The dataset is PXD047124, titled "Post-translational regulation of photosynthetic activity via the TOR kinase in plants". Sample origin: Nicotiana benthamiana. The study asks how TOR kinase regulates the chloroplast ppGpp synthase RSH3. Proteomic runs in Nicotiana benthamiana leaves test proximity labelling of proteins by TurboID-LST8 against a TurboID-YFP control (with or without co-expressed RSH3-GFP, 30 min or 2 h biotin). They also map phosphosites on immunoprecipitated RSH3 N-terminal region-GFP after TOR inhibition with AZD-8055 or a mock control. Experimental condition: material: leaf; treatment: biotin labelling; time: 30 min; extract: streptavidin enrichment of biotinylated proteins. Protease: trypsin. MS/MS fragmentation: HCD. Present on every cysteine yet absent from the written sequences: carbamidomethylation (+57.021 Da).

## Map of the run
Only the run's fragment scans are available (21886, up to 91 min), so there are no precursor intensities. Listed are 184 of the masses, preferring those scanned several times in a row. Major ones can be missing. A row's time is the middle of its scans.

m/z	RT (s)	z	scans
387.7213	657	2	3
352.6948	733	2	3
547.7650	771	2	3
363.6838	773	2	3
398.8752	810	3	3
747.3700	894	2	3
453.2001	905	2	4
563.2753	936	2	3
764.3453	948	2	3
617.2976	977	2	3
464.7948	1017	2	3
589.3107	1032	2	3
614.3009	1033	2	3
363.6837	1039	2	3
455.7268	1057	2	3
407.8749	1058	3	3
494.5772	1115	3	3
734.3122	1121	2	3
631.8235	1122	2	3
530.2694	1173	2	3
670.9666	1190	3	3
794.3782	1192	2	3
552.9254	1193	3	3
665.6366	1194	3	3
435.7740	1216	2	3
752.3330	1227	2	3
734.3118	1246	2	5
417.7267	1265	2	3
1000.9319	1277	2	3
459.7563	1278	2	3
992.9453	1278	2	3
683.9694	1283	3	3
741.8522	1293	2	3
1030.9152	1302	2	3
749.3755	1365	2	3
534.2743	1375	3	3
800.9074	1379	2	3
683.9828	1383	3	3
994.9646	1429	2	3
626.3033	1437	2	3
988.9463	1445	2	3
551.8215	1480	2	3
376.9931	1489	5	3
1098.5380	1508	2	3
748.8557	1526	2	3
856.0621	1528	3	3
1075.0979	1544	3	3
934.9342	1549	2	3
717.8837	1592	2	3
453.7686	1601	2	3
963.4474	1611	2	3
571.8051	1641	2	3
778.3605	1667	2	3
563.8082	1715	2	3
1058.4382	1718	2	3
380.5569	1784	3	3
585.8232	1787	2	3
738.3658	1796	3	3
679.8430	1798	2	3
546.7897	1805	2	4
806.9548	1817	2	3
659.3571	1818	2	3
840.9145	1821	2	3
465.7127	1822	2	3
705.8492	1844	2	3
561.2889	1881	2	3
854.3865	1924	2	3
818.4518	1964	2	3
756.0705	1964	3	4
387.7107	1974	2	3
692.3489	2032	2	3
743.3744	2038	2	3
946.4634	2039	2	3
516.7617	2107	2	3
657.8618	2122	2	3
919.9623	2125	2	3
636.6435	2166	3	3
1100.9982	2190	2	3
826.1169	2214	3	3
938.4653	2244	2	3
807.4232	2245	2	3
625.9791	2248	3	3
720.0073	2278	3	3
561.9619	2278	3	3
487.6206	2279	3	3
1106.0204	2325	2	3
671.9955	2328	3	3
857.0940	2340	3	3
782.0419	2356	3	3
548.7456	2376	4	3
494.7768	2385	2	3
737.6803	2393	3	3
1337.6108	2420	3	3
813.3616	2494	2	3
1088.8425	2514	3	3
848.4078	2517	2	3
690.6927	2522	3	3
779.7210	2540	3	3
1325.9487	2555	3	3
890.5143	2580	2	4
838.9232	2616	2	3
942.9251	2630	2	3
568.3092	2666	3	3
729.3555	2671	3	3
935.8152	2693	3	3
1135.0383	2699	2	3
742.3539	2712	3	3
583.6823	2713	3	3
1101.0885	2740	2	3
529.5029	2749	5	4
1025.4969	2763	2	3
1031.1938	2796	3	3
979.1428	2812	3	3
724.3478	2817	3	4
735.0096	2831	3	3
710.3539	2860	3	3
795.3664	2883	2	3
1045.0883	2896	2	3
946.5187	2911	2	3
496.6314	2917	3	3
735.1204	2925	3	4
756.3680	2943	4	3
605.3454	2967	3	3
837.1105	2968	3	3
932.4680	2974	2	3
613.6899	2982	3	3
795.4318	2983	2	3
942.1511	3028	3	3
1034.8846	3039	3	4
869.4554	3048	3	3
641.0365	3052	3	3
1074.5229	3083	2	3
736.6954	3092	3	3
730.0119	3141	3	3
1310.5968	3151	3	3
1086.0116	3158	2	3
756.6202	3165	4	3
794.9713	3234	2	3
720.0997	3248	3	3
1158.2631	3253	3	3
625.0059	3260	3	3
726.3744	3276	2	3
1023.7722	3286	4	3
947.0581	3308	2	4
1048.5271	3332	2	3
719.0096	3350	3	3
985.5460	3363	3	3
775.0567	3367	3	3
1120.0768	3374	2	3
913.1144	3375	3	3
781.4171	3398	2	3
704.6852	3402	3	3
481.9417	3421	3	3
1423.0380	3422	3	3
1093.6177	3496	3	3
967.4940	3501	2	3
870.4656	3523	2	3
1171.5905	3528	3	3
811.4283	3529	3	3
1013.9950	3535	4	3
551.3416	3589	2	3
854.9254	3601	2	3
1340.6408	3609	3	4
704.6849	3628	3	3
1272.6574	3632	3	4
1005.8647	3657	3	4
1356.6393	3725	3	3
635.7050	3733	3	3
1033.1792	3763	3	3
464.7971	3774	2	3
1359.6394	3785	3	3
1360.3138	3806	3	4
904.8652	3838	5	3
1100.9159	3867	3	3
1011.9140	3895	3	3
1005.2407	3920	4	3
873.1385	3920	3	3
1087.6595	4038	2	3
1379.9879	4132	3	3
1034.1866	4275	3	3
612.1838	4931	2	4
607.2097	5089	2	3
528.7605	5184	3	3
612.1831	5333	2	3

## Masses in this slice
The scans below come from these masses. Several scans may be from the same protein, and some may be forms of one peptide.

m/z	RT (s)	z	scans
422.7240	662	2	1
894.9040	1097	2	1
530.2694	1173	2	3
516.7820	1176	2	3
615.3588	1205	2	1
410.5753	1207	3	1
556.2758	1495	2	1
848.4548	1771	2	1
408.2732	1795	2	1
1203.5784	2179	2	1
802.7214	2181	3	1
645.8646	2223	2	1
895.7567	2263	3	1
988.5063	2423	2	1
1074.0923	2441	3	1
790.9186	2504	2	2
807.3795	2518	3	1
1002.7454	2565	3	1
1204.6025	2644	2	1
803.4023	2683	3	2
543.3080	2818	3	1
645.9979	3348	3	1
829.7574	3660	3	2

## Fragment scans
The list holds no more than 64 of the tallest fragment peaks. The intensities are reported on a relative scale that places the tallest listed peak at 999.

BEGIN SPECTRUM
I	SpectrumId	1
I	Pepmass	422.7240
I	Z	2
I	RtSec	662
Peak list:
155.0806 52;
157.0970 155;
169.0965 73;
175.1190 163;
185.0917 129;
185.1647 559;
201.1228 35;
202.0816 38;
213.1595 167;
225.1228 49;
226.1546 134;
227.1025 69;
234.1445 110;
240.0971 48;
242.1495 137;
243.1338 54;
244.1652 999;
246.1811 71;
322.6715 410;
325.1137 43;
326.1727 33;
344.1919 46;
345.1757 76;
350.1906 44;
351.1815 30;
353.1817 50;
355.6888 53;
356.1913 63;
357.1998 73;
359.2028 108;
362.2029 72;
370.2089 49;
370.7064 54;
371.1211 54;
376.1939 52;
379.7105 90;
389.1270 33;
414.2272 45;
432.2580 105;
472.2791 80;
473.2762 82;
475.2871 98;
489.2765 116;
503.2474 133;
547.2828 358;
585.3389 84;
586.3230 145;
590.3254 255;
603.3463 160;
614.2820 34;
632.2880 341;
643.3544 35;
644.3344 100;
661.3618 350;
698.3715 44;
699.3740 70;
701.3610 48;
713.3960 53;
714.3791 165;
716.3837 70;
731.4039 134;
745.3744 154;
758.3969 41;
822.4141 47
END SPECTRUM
Peak assignments: {"244.1652": "y2", "503.2474": "y5", "632.2880": "y6", "745.3744": "y7", "213.1595": "b2", "226.1546": "y2-18", "614.2820": "y6-18", "185.1647": "a2", "389.1270": "int ESGD"}
Candidates:
1. VLESGDPK (0.95)

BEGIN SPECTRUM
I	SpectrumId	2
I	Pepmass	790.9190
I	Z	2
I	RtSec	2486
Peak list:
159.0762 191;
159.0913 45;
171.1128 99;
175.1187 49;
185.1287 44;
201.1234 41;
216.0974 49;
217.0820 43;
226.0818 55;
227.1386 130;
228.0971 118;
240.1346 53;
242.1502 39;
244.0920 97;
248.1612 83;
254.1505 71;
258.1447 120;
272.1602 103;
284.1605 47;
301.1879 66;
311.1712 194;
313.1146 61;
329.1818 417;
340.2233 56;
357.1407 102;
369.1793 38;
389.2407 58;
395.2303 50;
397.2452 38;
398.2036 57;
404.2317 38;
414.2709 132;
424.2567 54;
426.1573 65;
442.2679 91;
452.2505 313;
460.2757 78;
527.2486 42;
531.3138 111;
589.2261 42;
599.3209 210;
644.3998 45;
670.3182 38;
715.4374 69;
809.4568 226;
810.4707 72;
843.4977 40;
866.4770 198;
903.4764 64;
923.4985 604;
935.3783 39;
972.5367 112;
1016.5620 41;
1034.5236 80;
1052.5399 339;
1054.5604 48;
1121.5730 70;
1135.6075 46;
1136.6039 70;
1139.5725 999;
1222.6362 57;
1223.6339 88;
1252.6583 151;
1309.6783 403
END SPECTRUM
Peak assignments: {"248.1612": "y2", "395.2303": "y3", "452.2505": "y4", "599.3209": "y5", "809.4568": "y7", "866.4770": "y8", "923.4985": "y9", "1052.5399": "y10", "1139.5725": "y11", "1252.6583": "y12", "1309.6783": "y13", "159.0762": "b2", "272.1602": "b3", "329.1818": "b4", "442.2679": "b5", "1034.5236": "y10-18", "1121.5730": "y11-18", "254.1505": "b3-18", "311.1712": "b4-18", "424.2567": "b5-18", "301.1879": "a4", "414.2709": "a5", "171.1128": "int LG", "185.1287": "int AL", "201.1234": "int LS", "217.0820": "int SE", "226.0818": "int EGG-18", "240.1346": "int GLS-18", "242.1502": "int ALG", "244.0920": "int EGG", "258.1447": "int GLS"}
Candidates:
1. SALGLSEGGPLFGFTK (0.99)

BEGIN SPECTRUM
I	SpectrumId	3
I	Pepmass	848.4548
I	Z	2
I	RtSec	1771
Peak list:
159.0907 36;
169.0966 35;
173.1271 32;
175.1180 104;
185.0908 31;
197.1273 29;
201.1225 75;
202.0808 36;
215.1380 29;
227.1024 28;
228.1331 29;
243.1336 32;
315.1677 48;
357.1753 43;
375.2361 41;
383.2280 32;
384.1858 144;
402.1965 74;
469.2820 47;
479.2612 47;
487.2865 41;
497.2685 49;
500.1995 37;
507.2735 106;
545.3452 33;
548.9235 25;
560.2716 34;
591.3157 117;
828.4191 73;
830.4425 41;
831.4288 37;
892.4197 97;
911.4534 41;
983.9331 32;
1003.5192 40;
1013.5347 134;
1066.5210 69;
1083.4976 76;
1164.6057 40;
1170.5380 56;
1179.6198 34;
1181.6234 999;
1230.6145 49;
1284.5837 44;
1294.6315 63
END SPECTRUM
Peak assignments: {"175.1180": "y1", "375.2361": "y3", "545.3452": "y5", "1013.5347": "y9", "507.2735": "y9^2", "1181.6234": "y11", "591.3157": "y11^2", "201.1225": "b2", "315.1677": "b3", "402.1965": "b4", "1164.6057": "y11-17", "384.1858": "b4-18", "497.2685": "b5-18", "173.1271": "a2", "169.0966": "int PA", "202.0808": "int NS", "228.1331": "int LN"}
Candidates:
1. SLNSLPAPNQEGISIR (0.99)

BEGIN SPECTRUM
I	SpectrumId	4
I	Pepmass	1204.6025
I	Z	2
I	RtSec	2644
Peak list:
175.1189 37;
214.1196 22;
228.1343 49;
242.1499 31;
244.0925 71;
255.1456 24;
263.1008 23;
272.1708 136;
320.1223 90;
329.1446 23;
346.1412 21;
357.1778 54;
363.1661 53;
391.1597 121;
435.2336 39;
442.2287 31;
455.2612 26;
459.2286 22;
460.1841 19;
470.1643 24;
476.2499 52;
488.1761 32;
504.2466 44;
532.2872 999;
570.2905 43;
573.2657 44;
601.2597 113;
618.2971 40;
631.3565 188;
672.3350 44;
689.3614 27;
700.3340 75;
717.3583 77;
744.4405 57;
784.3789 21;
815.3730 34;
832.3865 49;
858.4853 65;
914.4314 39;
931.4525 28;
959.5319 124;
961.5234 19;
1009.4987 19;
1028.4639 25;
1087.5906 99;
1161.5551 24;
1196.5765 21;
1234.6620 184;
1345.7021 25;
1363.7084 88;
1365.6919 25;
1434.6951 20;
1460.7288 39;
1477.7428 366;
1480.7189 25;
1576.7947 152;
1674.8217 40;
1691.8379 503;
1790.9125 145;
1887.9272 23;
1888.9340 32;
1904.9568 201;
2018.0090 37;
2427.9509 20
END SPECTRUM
Peak assignments: {"175.1189": "y1", "272.1708": "y2", "435.2336": "y3", "532.2872": "y4", "631.3565": "y5", "744.4405": "y6", "858.4853": "y7", "959.5319": "y8", "1087.5906": "y9", "1234.6620": "y10", "1363.7084": "y11", "1477.7428": "y12", "1576.7947": "y13", "1691.8379": "y14", "1790.9125": "y15", "1904.9568": "y16", "2018.0090": "y17", "263.1008": "b2", "320.1223": "b3", "391.1597": "b4", "504.2466": "b5", "618.2971": "b6", "717.3583": "b7", "832.3865": "b8", "931.4525": "b9", "255.1456": "y2-17", "1345.7021": "y11-18", "1460.7288": "y12-17", "1674.8217": "y14-17", "1887.9272": "y16-17", "601.2597": "b6-17", "700.3340": "b7-17", "914.4314": "b9-17", "1028.4639": "b10-17", "363.1661": "a4", "476.2499": "a5", "689.3614": "a7", "214.1196": "int NV", "228.1343": "int LN", "242.1499": "int GAL", "244.0925": "int NE", "329.1446": "int NVD", "357.1778": "int DGAL", "442.2287": "int LNVD", "1888.9340": "y16-17 13C"}
Candidates:
1. FDGALNVDVNEFQTNLVPYPR (0.99)

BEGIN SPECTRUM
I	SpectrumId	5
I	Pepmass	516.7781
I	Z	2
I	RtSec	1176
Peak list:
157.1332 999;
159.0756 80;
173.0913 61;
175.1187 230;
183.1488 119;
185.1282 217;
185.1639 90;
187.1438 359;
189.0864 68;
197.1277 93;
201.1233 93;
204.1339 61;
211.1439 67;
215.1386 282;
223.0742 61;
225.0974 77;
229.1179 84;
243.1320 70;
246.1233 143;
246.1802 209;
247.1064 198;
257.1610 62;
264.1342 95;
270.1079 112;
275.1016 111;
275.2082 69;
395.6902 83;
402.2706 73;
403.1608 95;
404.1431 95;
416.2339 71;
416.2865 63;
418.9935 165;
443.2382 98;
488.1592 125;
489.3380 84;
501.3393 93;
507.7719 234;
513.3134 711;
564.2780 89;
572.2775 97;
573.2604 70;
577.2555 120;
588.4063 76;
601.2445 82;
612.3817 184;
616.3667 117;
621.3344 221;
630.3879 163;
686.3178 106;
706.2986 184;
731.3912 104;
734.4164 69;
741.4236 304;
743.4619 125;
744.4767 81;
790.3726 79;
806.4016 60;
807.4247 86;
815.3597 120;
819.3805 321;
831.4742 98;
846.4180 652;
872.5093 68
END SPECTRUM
Peak assignments: {"175.1187": "y1", "513.3134": "y4", "257.1610": "y4^2", "612.3817": "y5", "741.4236": "y6", "275.1016": "b2-17", "403.1608": "b3-18", "404.1431": "b3-17", "264.1342": "a2", "507.7719": "precursor-18^2"}
Candidates:
1. QYEVPLQR (0.98)

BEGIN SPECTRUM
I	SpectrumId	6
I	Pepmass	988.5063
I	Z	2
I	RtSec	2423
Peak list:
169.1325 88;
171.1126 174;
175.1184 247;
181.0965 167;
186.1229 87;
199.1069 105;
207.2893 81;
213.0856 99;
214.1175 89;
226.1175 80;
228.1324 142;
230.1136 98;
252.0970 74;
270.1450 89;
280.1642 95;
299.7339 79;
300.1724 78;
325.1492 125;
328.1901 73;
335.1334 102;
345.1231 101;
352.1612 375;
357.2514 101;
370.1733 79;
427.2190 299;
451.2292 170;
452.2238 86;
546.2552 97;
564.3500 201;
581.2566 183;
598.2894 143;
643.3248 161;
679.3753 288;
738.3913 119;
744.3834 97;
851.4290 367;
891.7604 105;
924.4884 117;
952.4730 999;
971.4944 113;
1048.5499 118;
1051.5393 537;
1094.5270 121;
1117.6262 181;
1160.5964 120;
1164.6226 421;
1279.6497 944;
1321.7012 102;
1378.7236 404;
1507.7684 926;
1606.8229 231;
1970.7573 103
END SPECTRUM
Peak assignments: {"175.1184": "y1", "564.3500": "y4", "679.3753": "y5", "851.4290": "y7", "952.4730": "y8", "1051.5393": "y9", "1164.6226": "y10", "1279.6497": "y11", "1378.7236": "y12", "1507.7684": "y13", "1606.8229": "y14", "370.1733": "b4", "598.2894": "b6", "252.0970": "b3-17", "352.1612": "b4-18", "451.2292": "b5-18", "581.2566": "b6-17", "171.1126": "int PT-28", "181.0965": "int PT-18", "199.1069": "int PT", "427.2190": "int PTVE"}
Candidates:
1. GNPTVEVDLVTGDDLLYR (0.99)

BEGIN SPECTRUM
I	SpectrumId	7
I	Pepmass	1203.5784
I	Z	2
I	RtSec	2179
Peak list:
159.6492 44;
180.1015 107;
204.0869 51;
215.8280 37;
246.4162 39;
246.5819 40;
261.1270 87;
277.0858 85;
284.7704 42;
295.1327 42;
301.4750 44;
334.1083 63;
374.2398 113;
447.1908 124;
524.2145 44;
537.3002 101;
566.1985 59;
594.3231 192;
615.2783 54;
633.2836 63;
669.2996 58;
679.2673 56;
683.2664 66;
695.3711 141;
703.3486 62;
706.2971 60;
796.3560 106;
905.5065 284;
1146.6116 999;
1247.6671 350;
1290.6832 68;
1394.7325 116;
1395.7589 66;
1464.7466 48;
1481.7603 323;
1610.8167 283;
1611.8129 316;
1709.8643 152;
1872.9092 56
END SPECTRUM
Peak assignments: {"374.2398": "y4", "537.3002": "y5", "594.3231": "y6", "695.3711": "y7", "905.5065": "y9", "1146.6116": "y12", "1247.6671": "y13", "1394.7325": "y14", "1481.7603": "y15", "1610.8167": "y16", "1709.8643": "y17", "1872.9092": "y18", "1464.7466": "y15-17", "679.2673": "b6-17", "1611.8129": "y16 13C"}
Candidates:
1. KMEGSYVESFTPGSPITGYGVAK with an M+1 precursor (0.90)

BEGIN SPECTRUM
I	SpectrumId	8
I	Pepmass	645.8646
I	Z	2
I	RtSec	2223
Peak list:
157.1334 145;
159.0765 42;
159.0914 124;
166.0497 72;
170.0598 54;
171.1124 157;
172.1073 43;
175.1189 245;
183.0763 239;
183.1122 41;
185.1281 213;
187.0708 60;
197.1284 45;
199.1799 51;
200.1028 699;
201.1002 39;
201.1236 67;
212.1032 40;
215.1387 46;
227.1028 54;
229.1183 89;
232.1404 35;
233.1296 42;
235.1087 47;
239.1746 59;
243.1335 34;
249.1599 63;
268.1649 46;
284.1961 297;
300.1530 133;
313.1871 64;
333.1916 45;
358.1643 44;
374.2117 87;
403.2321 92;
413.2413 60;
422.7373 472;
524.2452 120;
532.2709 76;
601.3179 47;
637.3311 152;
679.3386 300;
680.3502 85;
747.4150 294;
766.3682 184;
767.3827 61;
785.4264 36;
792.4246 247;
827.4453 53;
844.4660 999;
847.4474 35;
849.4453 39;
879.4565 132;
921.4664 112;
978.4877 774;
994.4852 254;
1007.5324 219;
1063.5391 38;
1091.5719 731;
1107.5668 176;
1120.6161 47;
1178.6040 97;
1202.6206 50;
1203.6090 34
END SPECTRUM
Peak assignments: {"175.1189": "y1", "747.4150": "y6", "374.2117": "y6^2", "844.4660": "y7", "422.7373": "y7^2", "1007.5324": "y8", "1120.6161": "y9", "171.1124": "b2", "284.1961": "b3", "827.4453": "y7-17"}
Candidates:
1. GLIYPPFTNIR (0.99)
Apparently also in the isolation window: AQLGEIFELDR (2+, m/z 645.84): b2 200.1028, b3 313.1871, y3 403.2321, y4 532.2709, y5 679.3386, y6 792.4246, y7 921.4664, y8 978.4877, y9 1091.5719

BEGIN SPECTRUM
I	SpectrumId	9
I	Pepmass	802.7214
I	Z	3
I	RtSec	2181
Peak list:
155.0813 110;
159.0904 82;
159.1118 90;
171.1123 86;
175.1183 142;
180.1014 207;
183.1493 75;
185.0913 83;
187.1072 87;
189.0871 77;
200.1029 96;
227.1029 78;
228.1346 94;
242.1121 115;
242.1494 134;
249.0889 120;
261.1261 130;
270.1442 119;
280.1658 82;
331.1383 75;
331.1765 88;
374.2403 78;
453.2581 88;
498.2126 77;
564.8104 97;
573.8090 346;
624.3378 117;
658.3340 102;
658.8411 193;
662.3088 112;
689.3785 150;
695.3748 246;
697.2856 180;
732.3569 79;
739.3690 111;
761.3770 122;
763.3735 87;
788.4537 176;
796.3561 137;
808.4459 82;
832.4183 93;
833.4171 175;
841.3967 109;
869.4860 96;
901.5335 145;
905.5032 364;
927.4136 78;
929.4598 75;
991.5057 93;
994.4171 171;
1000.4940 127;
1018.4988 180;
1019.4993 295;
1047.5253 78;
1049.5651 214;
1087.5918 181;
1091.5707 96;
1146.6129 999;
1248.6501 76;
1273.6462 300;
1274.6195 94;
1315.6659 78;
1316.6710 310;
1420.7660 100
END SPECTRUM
Peak assignments: {"159.1118": "y3^2", "374.2403": "y4", "695.3748": "y7", "808.4459": "y8", "905.5032": "y9", "453.2581": "y9^2", "1049.5651": "y11", "1146.6129": "y12", "573.8090": "y12^2", "624.3378": "y13^2", "564.8104": "y12-18^2", "1000.4940": "y20-17^2", "994.4171": "b9-17", "228.1346": "int GVA", "242.1121": "int PGS"}
Candidates:
1. KMEGSYVESFTPGSPITGYGVAK with an M+1 precursor (0.90)

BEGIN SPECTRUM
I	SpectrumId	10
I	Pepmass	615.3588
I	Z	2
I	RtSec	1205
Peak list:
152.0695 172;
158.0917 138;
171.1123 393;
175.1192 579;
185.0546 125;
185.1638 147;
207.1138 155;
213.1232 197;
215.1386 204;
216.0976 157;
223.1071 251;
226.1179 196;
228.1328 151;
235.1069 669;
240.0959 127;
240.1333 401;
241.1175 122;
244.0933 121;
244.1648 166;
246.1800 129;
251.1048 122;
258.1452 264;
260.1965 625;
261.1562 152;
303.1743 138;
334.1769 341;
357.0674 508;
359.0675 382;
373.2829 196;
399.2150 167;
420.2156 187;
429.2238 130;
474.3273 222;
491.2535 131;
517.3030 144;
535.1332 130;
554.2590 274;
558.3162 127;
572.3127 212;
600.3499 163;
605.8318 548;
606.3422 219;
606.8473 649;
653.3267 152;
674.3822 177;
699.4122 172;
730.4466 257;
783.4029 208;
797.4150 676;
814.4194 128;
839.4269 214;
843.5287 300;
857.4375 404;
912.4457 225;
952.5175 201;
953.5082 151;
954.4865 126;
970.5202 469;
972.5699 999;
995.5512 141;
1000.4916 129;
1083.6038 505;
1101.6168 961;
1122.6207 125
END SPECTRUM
Peak assignments: {"260.1965": "y2", "373.2829": "y3", "474.3273": "y4", "730.4466": "y6", "843.5287": "y7", "972.5699": "y8", "1101.6168": "y9", "258.1452": "b2", "857.4375": "b7", "429.2238": "b7^2", "970.5202": "b8", "1083.6038": "b9", "240.1333": "b2-18", "241.1175": "b2-17", "839.4269": "b7-18", "420.2156": "b7-18^2", "952.5175": "b8-18", "606.8473": "precursor-17^2", "215.1386": "int TI"}
Candidates:
1. KEELQQTILK (0.99)

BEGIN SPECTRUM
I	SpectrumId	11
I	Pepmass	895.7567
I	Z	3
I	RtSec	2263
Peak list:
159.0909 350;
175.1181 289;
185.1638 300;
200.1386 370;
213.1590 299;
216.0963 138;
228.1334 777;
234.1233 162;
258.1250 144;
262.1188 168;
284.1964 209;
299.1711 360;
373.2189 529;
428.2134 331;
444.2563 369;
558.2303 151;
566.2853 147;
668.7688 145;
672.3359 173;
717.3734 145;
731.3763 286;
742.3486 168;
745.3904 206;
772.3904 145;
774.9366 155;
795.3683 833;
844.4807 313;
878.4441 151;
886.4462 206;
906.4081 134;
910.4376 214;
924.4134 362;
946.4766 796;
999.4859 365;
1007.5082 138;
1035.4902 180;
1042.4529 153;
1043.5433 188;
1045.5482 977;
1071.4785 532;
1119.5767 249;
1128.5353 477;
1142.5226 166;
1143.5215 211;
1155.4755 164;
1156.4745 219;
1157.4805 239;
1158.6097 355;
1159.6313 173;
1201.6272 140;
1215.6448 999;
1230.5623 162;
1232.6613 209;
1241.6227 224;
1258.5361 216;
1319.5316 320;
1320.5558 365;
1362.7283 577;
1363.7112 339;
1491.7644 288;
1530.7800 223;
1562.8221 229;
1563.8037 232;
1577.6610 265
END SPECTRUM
Peak assignments: {"795.3683": "y7", "924.4134": "y8", "1071.4785": "y9", "1142.5226": "y10", "742.3486": "b6", "999.4859": "b9", "1128.5353": "b10", "1241.6227": "b11", "731.3763": "y7-64", "906.4081": "y8-18", "910.4376": "b8-18", "1143.5215": "y10 13C"}
Candidates:
1. AYHEQLSVAEITNSAFEPSSMM(+15.99)VK (0.45)
2. AYHEQLSVAEITNSAFEPSSM(+15.99)MVK (0.45)
Same sequence; the site is what is uncertain.

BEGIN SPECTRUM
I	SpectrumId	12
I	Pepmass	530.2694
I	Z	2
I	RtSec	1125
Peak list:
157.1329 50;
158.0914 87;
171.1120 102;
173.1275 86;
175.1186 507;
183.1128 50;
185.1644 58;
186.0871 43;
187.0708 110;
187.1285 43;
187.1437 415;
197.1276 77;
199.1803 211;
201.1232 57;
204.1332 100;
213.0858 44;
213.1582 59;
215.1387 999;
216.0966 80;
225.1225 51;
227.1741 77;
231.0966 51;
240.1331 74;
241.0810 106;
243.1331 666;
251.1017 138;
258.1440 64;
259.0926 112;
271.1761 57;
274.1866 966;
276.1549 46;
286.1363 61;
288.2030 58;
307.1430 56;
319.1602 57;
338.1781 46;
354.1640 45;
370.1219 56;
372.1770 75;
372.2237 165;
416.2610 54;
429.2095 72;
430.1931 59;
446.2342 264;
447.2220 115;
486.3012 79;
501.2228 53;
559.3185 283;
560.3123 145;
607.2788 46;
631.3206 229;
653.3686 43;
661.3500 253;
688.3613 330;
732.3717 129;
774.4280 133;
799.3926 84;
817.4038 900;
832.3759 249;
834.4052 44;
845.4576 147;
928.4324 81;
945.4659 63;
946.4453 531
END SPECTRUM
Peak assignments: {"175.1186": "y1", "274.1866": "y2", "446.2342": "y4", "559.3185": "y5", "688.3613": "y6", "817.4038": "y7", "946.4453": "y8", "243.1331": "b2", "372.1770": "b3", "501.2228": "b4", "158.0914": "y1-17", "429.2095": "y4-17", "799.3926": "y7-18", "928.4324": "y8-18", "225.1225": "b2-18", "354.1640": "b3-18", "215.1387": "a2", "171.1120": "int LG", "231.0966": "int EE-28", "241.0810": "int EE-18", "259.0926": "int EE"}
Candidates:
1. IEEELGDVR (0.99)

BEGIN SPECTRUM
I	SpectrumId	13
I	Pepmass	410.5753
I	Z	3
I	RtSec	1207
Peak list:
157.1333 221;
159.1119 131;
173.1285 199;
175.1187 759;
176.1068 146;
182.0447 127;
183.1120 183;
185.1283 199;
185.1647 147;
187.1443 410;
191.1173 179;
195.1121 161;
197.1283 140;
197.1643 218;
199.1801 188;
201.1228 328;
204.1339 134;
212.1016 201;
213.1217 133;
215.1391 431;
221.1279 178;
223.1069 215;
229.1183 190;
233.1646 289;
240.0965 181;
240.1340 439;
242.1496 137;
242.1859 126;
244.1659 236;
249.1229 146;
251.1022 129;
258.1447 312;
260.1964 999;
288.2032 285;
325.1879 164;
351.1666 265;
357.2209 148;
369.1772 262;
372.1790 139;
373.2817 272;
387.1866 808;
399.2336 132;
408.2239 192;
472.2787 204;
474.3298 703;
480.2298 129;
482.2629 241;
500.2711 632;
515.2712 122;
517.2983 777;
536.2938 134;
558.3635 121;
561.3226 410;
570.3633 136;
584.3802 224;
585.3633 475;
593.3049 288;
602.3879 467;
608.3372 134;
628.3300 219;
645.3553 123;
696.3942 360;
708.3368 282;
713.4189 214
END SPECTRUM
The same neutral mass as scan 10, at another charge and at about the same time. Shared peaks include scan 10's b2, y2, y3 and y4.
Peak assignments: {"260.1964": "y2", "373.2817": "y3", "187.1443": "y3^2", "474.3298": "y4", "602.3879": "y5", "258.1447": "b2", "387.1866": "b3", "500.2711": "b4", "628.3300": "b5", "242.1859": "y2-18", "584.3802": "y5-18", "585.3633": "y5-17", "713.4189": "y6-17", "240.1340": "b2-18", "369.1772": "b3-18", "482.2629": "b4-18", "472.2787": "a4", "372.1790": "int EEL"}
Candidates:
1. KEELQQTILK (0.98)

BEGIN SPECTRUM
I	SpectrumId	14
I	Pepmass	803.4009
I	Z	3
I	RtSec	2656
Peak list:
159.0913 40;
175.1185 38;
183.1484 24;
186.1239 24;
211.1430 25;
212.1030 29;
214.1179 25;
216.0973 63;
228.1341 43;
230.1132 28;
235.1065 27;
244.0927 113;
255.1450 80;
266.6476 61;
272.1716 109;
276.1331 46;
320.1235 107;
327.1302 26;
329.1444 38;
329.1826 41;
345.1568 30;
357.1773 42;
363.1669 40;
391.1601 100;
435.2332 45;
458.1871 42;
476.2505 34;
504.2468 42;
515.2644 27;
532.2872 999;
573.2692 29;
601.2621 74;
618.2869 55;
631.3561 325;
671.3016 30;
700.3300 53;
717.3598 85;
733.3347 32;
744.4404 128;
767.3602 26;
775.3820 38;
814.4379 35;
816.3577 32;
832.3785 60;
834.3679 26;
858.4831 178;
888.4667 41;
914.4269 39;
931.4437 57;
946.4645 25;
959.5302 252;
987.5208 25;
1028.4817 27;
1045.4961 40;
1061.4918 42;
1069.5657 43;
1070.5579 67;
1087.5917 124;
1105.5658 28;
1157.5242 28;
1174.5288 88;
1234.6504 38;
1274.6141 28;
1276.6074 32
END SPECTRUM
Same neutral mass as scan 4, at another charge and at about the same time. The peaks in common include scan 4's y3, y4, y5, y6, y7, y8, y9 and y10.
Peak assignments: {"175.1185": "y1", "272.1716": "y2", "435.2332": "y3", "532.2872": "y4", "266.6476": "y4^2", "631.3561": "y5", "744.4404": "y6", "858.4831": "y7", "959.5302": "y8", "1087.5917": "y9", "1234.6504": "y10", "320.1235": "b3", "391.1601": "b4", "504.2468": "b5", "618.2869": "b6", "717.3598": "b7", "832.3785": "b8", "931.4437": "b9", "1045.4961": "b10", "1174.5288": "b11", "255.1450": "y2-17", "515.2644": "y4-17", "1069.5657": "y9-18", "1070.5579": "y9-17", "601.2621": "b6-17", "700.3300": "b7-17", "914.4269": "b9-17", "235.1065": "a2", "363.1669": "a4", "476.2505": "a5", "186.1239": "int NV-28", "212.1030": "int QT-18", "214.1179": "int NV", "216.0973": "int TN", "228.1341": "int LN", "230.1132": "int QT", "244.0927": "int NE", "276.1331": "int FQ", "329.1444": "int NVD", "329.1826": "int TNL", "357.1773": "int DGAL", "458.1871": "int DVNE"}
Candidates:
1. FDGALNVDVNEFQTNLVPYPR (0.99)

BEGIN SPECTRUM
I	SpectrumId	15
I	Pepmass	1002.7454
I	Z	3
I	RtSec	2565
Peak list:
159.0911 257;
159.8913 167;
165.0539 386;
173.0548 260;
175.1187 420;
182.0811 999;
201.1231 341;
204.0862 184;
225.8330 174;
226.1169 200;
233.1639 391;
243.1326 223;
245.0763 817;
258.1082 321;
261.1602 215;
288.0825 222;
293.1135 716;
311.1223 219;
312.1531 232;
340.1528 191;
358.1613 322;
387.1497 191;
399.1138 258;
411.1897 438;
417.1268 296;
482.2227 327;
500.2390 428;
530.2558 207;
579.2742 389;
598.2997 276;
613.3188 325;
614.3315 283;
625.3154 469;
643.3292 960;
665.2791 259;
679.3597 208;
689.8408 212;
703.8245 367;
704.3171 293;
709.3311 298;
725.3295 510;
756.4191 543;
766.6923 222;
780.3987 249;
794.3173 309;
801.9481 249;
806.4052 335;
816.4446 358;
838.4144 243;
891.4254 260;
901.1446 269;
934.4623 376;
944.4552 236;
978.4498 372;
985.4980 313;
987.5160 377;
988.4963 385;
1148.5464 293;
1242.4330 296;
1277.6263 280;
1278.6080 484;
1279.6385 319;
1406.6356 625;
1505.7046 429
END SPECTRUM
Peak assignments: {"182.0811": "y1", "311.1223": "y2", "1242.4330": "y11", "245.0763": "b2", "358.1613": "b3", "500.2390": "b5", "613.3188": "b6", "985.4980": "b9", "1148.5464": "b10", "1406.6356": "b12", "703.8245": "b12^2", "1505.7046": "b13", "293.1135": "y2-18", "340.1528": "b3-18", "411.1897": "b4-18", "482.2227": "b5-18", "258.1082": "int GAE", "288.0825": "int DGD", "387.1497": "int GVDD", "417.1268": "int EDGD"}
Candidates:
1. EDLAALEKDYEEVGAEGVDDEEDGDEY with an M+2 precursor (0.90)

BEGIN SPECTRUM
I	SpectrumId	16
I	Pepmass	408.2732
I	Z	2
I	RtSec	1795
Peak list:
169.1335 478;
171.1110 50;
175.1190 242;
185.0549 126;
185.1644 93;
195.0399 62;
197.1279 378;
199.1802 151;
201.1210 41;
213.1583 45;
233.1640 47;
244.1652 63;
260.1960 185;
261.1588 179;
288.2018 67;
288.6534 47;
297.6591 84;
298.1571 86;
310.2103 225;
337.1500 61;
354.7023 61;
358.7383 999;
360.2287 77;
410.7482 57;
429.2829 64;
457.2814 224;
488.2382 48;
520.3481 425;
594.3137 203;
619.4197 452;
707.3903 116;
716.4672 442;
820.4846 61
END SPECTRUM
Peak assignments: {"260.1960": "y2", "520.3481": "y4", "619.4197": "y5", "310.2103": "y5^2", "716.4672": "y6", "358.7383": "y6^2", "197.1279": "b2", "169.1335": "a2", "185.1644": "int VI-28", "213.1583": "int VI", "233.1640": "int IF-28", "261.1588": "int IF", "360.2287": "int VIF", "457.2814": "int PVIF"}
Candidates:
1. VPVIFLK (0.95)

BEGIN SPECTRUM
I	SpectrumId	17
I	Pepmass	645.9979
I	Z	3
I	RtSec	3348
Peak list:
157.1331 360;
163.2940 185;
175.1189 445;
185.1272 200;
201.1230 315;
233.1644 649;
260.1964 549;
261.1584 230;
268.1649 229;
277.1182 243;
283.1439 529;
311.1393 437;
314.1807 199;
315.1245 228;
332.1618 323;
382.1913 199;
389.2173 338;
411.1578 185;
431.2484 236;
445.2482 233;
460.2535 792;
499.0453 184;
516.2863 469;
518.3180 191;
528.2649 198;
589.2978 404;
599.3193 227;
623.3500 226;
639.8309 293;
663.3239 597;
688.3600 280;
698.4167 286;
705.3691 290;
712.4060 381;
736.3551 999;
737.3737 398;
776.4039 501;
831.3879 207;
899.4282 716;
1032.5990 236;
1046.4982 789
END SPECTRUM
Peak assignments: no ion series assigned
Candidates: none found
Seems to contain ions of: LAM(+15.99)LAM(+15.99)LIFYFEAGQGK (3+, m/z 645.66): b2 185.1272, b3 332.1618, y4 389.2173, b4 445.2482, y5 460.2535, b5 516.2863, y6 589.2978, b6 663.3239, b7 776.4039, y8 899.4282, y9 1046.4982

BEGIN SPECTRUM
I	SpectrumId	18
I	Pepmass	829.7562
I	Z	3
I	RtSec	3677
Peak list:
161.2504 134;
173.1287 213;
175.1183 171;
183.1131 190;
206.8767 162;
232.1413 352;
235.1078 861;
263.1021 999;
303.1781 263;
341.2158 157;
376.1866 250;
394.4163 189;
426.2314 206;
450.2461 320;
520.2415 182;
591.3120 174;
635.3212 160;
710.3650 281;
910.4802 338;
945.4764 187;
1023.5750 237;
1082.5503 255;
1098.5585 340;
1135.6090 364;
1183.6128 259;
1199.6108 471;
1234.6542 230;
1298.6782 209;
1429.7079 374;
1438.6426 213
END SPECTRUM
Peak assignments: {"175.1183": "y1", "232.1413": "y2", "303.1781": "y3", "450.2461": "y4", "710.3650": "y6", "910.4802": "y8", "1098.5585": "y10", "1199.6108": "y11", "1298.6782": "y12", "1429.7079": "y13", "263.1021": "b2", "376.1866": "b3", "520.2415": "b5", "945.4764": "b9", "1135.6090": "y11-64", "235.1078": "a2", "341.2158": "int NLI", "426.2314": "int PTNL"}
Candidates:
1. DFIGSPTNLIMVTSTSLM(+15.99)LFAGR (0.99)

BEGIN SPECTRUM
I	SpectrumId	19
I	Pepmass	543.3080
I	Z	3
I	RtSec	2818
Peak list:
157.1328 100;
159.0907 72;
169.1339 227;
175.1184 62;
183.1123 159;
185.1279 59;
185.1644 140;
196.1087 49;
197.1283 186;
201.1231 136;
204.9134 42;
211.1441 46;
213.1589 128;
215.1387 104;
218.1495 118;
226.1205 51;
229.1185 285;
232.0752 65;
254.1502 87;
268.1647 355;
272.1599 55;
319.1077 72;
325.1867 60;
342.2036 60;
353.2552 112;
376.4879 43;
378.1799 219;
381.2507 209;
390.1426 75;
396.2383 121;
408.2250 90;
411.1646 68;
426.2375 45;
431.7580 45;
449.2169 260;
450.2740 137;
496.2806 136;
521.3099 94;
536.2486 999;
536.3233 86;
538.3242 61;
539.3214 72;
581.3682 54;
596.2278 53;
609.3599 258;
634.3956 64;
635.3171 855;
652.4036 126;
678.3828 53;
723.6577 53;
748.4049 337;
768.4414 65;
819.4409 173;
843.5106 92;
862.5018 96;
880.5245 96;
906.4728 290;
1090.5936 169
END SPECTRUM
Peak assignments: {"218.1495": "y2", "378.1799": "y3", "449.2169": "y4", "536.2486": "y5", "635.3171": "y6", "748.4049": "y7", "819.4409": "y8", "906.4728": "y9", "1090.5936": "y11", "229.1185": "b2", "342.2036": "b3", "538.3242": "b5", "609.3599": "b6", "880.5245": "b9", "862.5018": "b9-18", "201.1231": "a2", "581.3682": "a6", "157.1328": "int AL-28", "169.1339": "int PV-28", "185.1279": "int AL", "185.1644": "int LV-28", "197.1283": "int PV", "211.1441": "int IP", "213.1589": "int LV", "232.0752": "int AC", "254.1502": "int ALS-18", "268.1647": "int PVA", "272.1599": "int ALS", "319.1077": "int SAC", "381.2507": "int IPVA", "390.1426": "int SACA", "539.3214": "int PVALSA"}
Candidates:
1. LDIPVALSALVSACAK (0.99)

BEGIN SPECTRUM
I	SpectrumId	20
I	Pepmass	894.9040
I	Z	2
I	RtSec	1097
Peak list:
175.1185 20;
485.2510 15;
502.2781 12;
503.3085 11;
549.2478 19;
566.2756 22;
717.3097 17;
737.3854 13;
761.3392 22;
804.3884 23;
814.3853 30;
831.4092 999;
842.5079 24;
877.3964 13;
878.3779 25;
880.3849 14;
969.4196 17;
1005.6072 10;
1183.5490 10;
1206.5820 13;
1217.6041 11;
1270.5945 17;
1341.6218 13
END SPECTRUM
Peak assignments: {"175.1185": "y1", "969.4196": "y8", "1183.5490": "y10", "1270.5945": "y11", "1341.6218": "y12", "1206.5820": "y11-64"}
Candidates:
1. ATQM(+15.99)ASTLNM(+15.99)SNFANR (0.90)

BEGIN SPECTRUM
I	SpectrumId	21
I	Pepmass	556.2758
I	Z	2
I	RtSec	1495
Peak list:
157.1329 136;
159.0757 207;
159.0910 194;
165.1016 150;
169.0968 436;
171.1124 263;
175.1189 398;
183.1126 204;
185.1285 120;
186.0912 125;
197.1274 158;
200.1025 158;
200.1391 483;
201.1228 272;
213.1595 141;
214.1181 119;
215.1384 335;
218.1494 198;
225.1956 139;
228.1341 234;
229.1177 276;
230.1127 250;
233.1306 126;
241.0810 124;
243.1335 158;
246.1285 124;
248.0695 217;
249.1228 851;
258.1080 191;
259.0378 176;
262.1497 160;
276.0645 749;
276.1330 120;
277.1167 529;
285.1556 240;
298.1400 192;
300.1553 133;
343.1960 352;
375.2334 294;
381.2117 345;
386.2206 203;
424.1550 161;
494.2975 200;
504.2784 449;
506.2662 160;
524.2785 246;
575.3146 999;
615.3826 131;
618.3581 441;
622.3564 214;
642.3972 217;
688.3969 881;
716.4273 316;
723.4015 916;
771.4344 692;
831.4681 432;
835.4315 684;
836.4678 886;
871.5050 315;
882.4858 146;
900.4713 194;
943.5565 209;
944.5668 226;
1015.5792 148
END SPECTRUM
Peak assignments: {"175.1189": "y1", "262.1497": "y2", "375.2334": "y3", "504.2784": "y4", "575.3146": "y5", "688.3969": "y6", "835.4315": "y7", "277.1167": "b2", "424.1550": "b3", "771.4344": "y7-64", "900.4713": "y8-64", "249.1228": "a2", "524.2785": "precursor-64^2"}
Candidates:
1. FEM(+15.99)LAELSR (0.99)

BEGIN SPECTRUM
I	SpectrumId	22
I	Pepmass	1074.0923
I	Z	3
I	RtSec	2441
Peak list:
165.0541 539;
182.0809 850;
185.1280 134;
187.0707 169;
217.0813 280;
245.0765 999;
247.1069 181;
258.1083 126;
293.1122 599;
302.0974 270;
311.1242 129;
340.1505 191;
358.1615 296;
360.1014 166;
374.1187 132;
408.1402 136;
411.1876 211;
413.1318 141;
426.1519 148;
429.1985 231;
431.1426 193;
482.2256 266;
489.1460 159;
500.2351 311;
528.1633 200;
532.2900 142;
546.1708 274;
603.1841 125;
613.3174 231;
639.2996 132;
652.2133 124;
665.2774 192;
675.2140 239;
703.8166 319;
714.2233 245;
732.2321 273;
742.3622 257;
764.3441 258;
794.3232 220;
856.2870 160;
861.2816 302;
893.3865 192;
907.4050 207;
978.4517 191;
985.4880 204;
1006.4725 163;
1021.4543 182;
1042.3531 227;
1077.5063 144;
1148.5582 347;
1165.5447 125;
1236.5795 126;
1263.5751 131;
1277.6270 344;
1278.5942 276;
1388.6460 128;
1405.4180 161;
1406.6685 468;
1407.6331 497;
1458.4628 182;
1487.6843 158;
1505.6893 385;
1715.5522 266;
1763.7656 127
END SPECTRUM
Peak assignments: {"182.0809": "y1", "311.1242": "y2", "426.1519": "y3", "856.2870": "y7", "1042.3531": "y9", "1458.4628": "y13", "1715.5522": "y16", "245.0765": "b2", "358.1615": "b3", "429.1985": "b4", "500.2351": "b5", "613.3174": "b6", "742.3622": "b7", "985.4880": "b9", "1148.5582": "b10", "639.2996": "b11^2", "703.8166": "b12^2", "1505.6893": "b13", "293.1122": "y2-18", "408.1402": "y3-18", "652.2133": "y5-18", "340.1505": "b3-18", "411.1876": "b4-18", "482.2256": "b5-18", "1487.6843": "b13-18", "217.0813": "a2", "185.1280": "int LA", "187.0707": "int EG", "258.1083": "int GAE", "302.0974": "int EGD", "360.1014": "int DDE", "374.1187": "int EDE", "431.1426": "int DEGE", "489.1460": "int EDED"}
Candidates:
1. EDLAALEKDYEEVGAEGDDEGEGEDEDEY (0.99)

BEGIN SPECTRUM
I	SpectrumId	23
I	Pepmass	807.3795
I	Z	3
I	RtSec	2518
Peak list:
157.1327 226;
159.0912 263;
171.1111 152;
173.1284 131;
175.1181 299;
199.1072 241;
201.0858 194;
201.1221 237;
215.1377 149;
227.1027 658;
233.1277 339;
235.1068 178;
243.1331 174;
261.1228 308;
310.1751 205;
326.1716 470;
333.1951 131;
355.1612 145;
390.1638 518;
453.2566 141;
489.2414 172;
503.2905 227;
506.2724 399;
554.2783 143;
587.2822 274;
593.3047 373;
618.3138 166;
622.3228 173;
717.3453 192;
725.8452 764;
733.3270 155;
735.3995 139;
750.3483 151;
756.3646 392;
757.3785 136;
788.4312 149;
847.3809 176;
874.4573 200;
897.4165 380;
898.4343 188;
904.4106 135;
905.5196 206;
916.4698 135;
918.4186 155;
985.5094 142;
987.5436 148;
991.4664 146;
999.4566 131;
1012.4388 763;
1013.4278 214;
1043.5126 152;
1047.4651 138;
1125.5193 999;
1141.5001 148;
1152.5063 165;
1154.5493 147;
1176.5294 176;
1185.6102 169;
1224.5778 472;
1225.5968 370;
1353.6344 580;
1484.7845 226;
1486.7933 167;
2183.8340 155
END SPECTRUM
Peak assignments: {"175.1181": "y1", "506.2724": "y4", "593.3047": "y5", "756.3646": "y6", "622.3228": "b6", "735.3995": "b7", "905.5196": "b9", "489.2414": "y4-17"}
Candidates:
1. LPEPANLVAYAESCM(+15.99)YSPAYR with an M+2 precursor (0.90)

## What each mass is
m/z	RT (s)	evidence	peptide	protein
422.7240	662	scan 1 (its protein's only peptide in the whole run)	VLESGDPK	DBR (rests on one peptide)
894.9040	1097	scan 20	ATQM(+15.99)ASTLNM(+15.99)SNFANR	Syntaxin-51-like isoform X1 (A0A1U7VJM8)
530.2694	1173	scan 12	IEEELGDVR	phosphopyruvate hydratase (A0A1U7VAR1)
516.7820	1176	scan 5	QYEVPLQR	Malic enzyme (A0A1U7WDN8)
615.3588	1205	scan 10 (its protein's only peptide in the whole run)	KEELQQTILK	TRXh (rests on one peptide)
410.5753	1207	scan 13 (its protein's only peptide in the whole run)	KEELQQTILK	TRXh (rests on one peptide)
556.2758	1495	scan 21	FEM(+15.99)LAELSR	PDR1
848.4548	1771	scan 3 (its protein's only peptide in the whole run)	SLNSLPAPNQEGISIR	Uncharacterized protein LOC104249893 isoform X1 (A0A1U7YRX7) (rests on one peptide)
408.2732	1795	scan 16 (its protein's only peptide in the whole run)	VPVIFLK	5'-methylthioadenosine/S-adenosylhomocysteine nucleosidase 2 (A0A1U7Y5G0) (rests on one peptide)
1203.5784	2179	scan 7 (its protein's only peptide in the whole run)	KMEGSYVESFTPGSPITGYGVAK with an M+1 precursor	a variant or close relative of DBR (rests on one peptide)
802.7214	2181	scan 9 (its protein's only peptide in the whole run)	KMEGSYVESFTPGSPITGYGVAK with an M+1 precursor	a variant or close relative of DBR (rests on one peptide)
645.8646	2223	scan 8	GLIYPPFTNIR	Malic enzyme (A0A1U7WDN8)
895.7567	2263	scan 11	AYHEQLSVAEITNSAFEPSSMM(+15.99)VK (site uncertain)	TUA6
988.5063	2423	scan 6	GNPTVEVDLVTGDDLLYR	phosphopyruvate hydratase (A0A1U7VAR1)
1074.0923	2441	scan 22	EDLAALEKDYEEVGAEGDDEGEGEDEDEY	TUA6
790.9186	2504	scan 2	SALGLSEGGPLFGFTK	psbS1
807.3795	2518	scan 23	LPEPANLVAYAESCM(+15.99)YSPAYR with an M+2 precursor	Malic enzyme (A0A1U7WDN8)
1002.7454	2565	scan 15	EDLAALEKDYEEVGAEGVDDEEDGDEY with an M+2 precursor	a variant or close relative of TUA6
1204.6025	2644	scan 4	FDGALNVDVNEFQTNLVPYPR	TUA6
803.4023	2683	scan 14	FDGALNVDVNEFQTNLVPYPR	TUA6
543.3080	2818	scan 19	LDIPVALSALVSACAK	14 kDa proline-rich protein DC2.15-like (A0A1U7YPS7)
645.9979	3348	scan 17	unknown	-
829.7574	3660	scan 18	DFIGSPTNLIMVTSTSLM(+15.99)LFAGR	Photosystem I reaction center subunit psaK, chloroplastic (Q5EEQ1)

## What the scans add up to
- Scans 1, 7 and 9: 2 peptides of 2-alkenal reductase (NADP(+)-dependent) (DBR, Q9SLN8, Nicotiana tabacum) or of its close relatives.
- Scans 4, 11, 14, 15 and 22: 4 peptides of Tubulin alpha chain (TUA6, A0A0S0N5Y9, Nicotiana benthamiana) or of its close relatives.
- Scans 5, 8 and 23: 3 peptides of Malic enzyme (LOC104223107, A0A1U7WDN8, Nicotiana sylvestris). These scans cover residues 152-159, 586-596 and 619-639 of its 642 residues.
- Scans 6 and 12: 2 peptides of phosphopyruvate hydratase (LOC104214137, A0A1U7VAR1, Nicotiana sylvestris). These scans cover residues 71-88 and 469-477 of its 486 residues.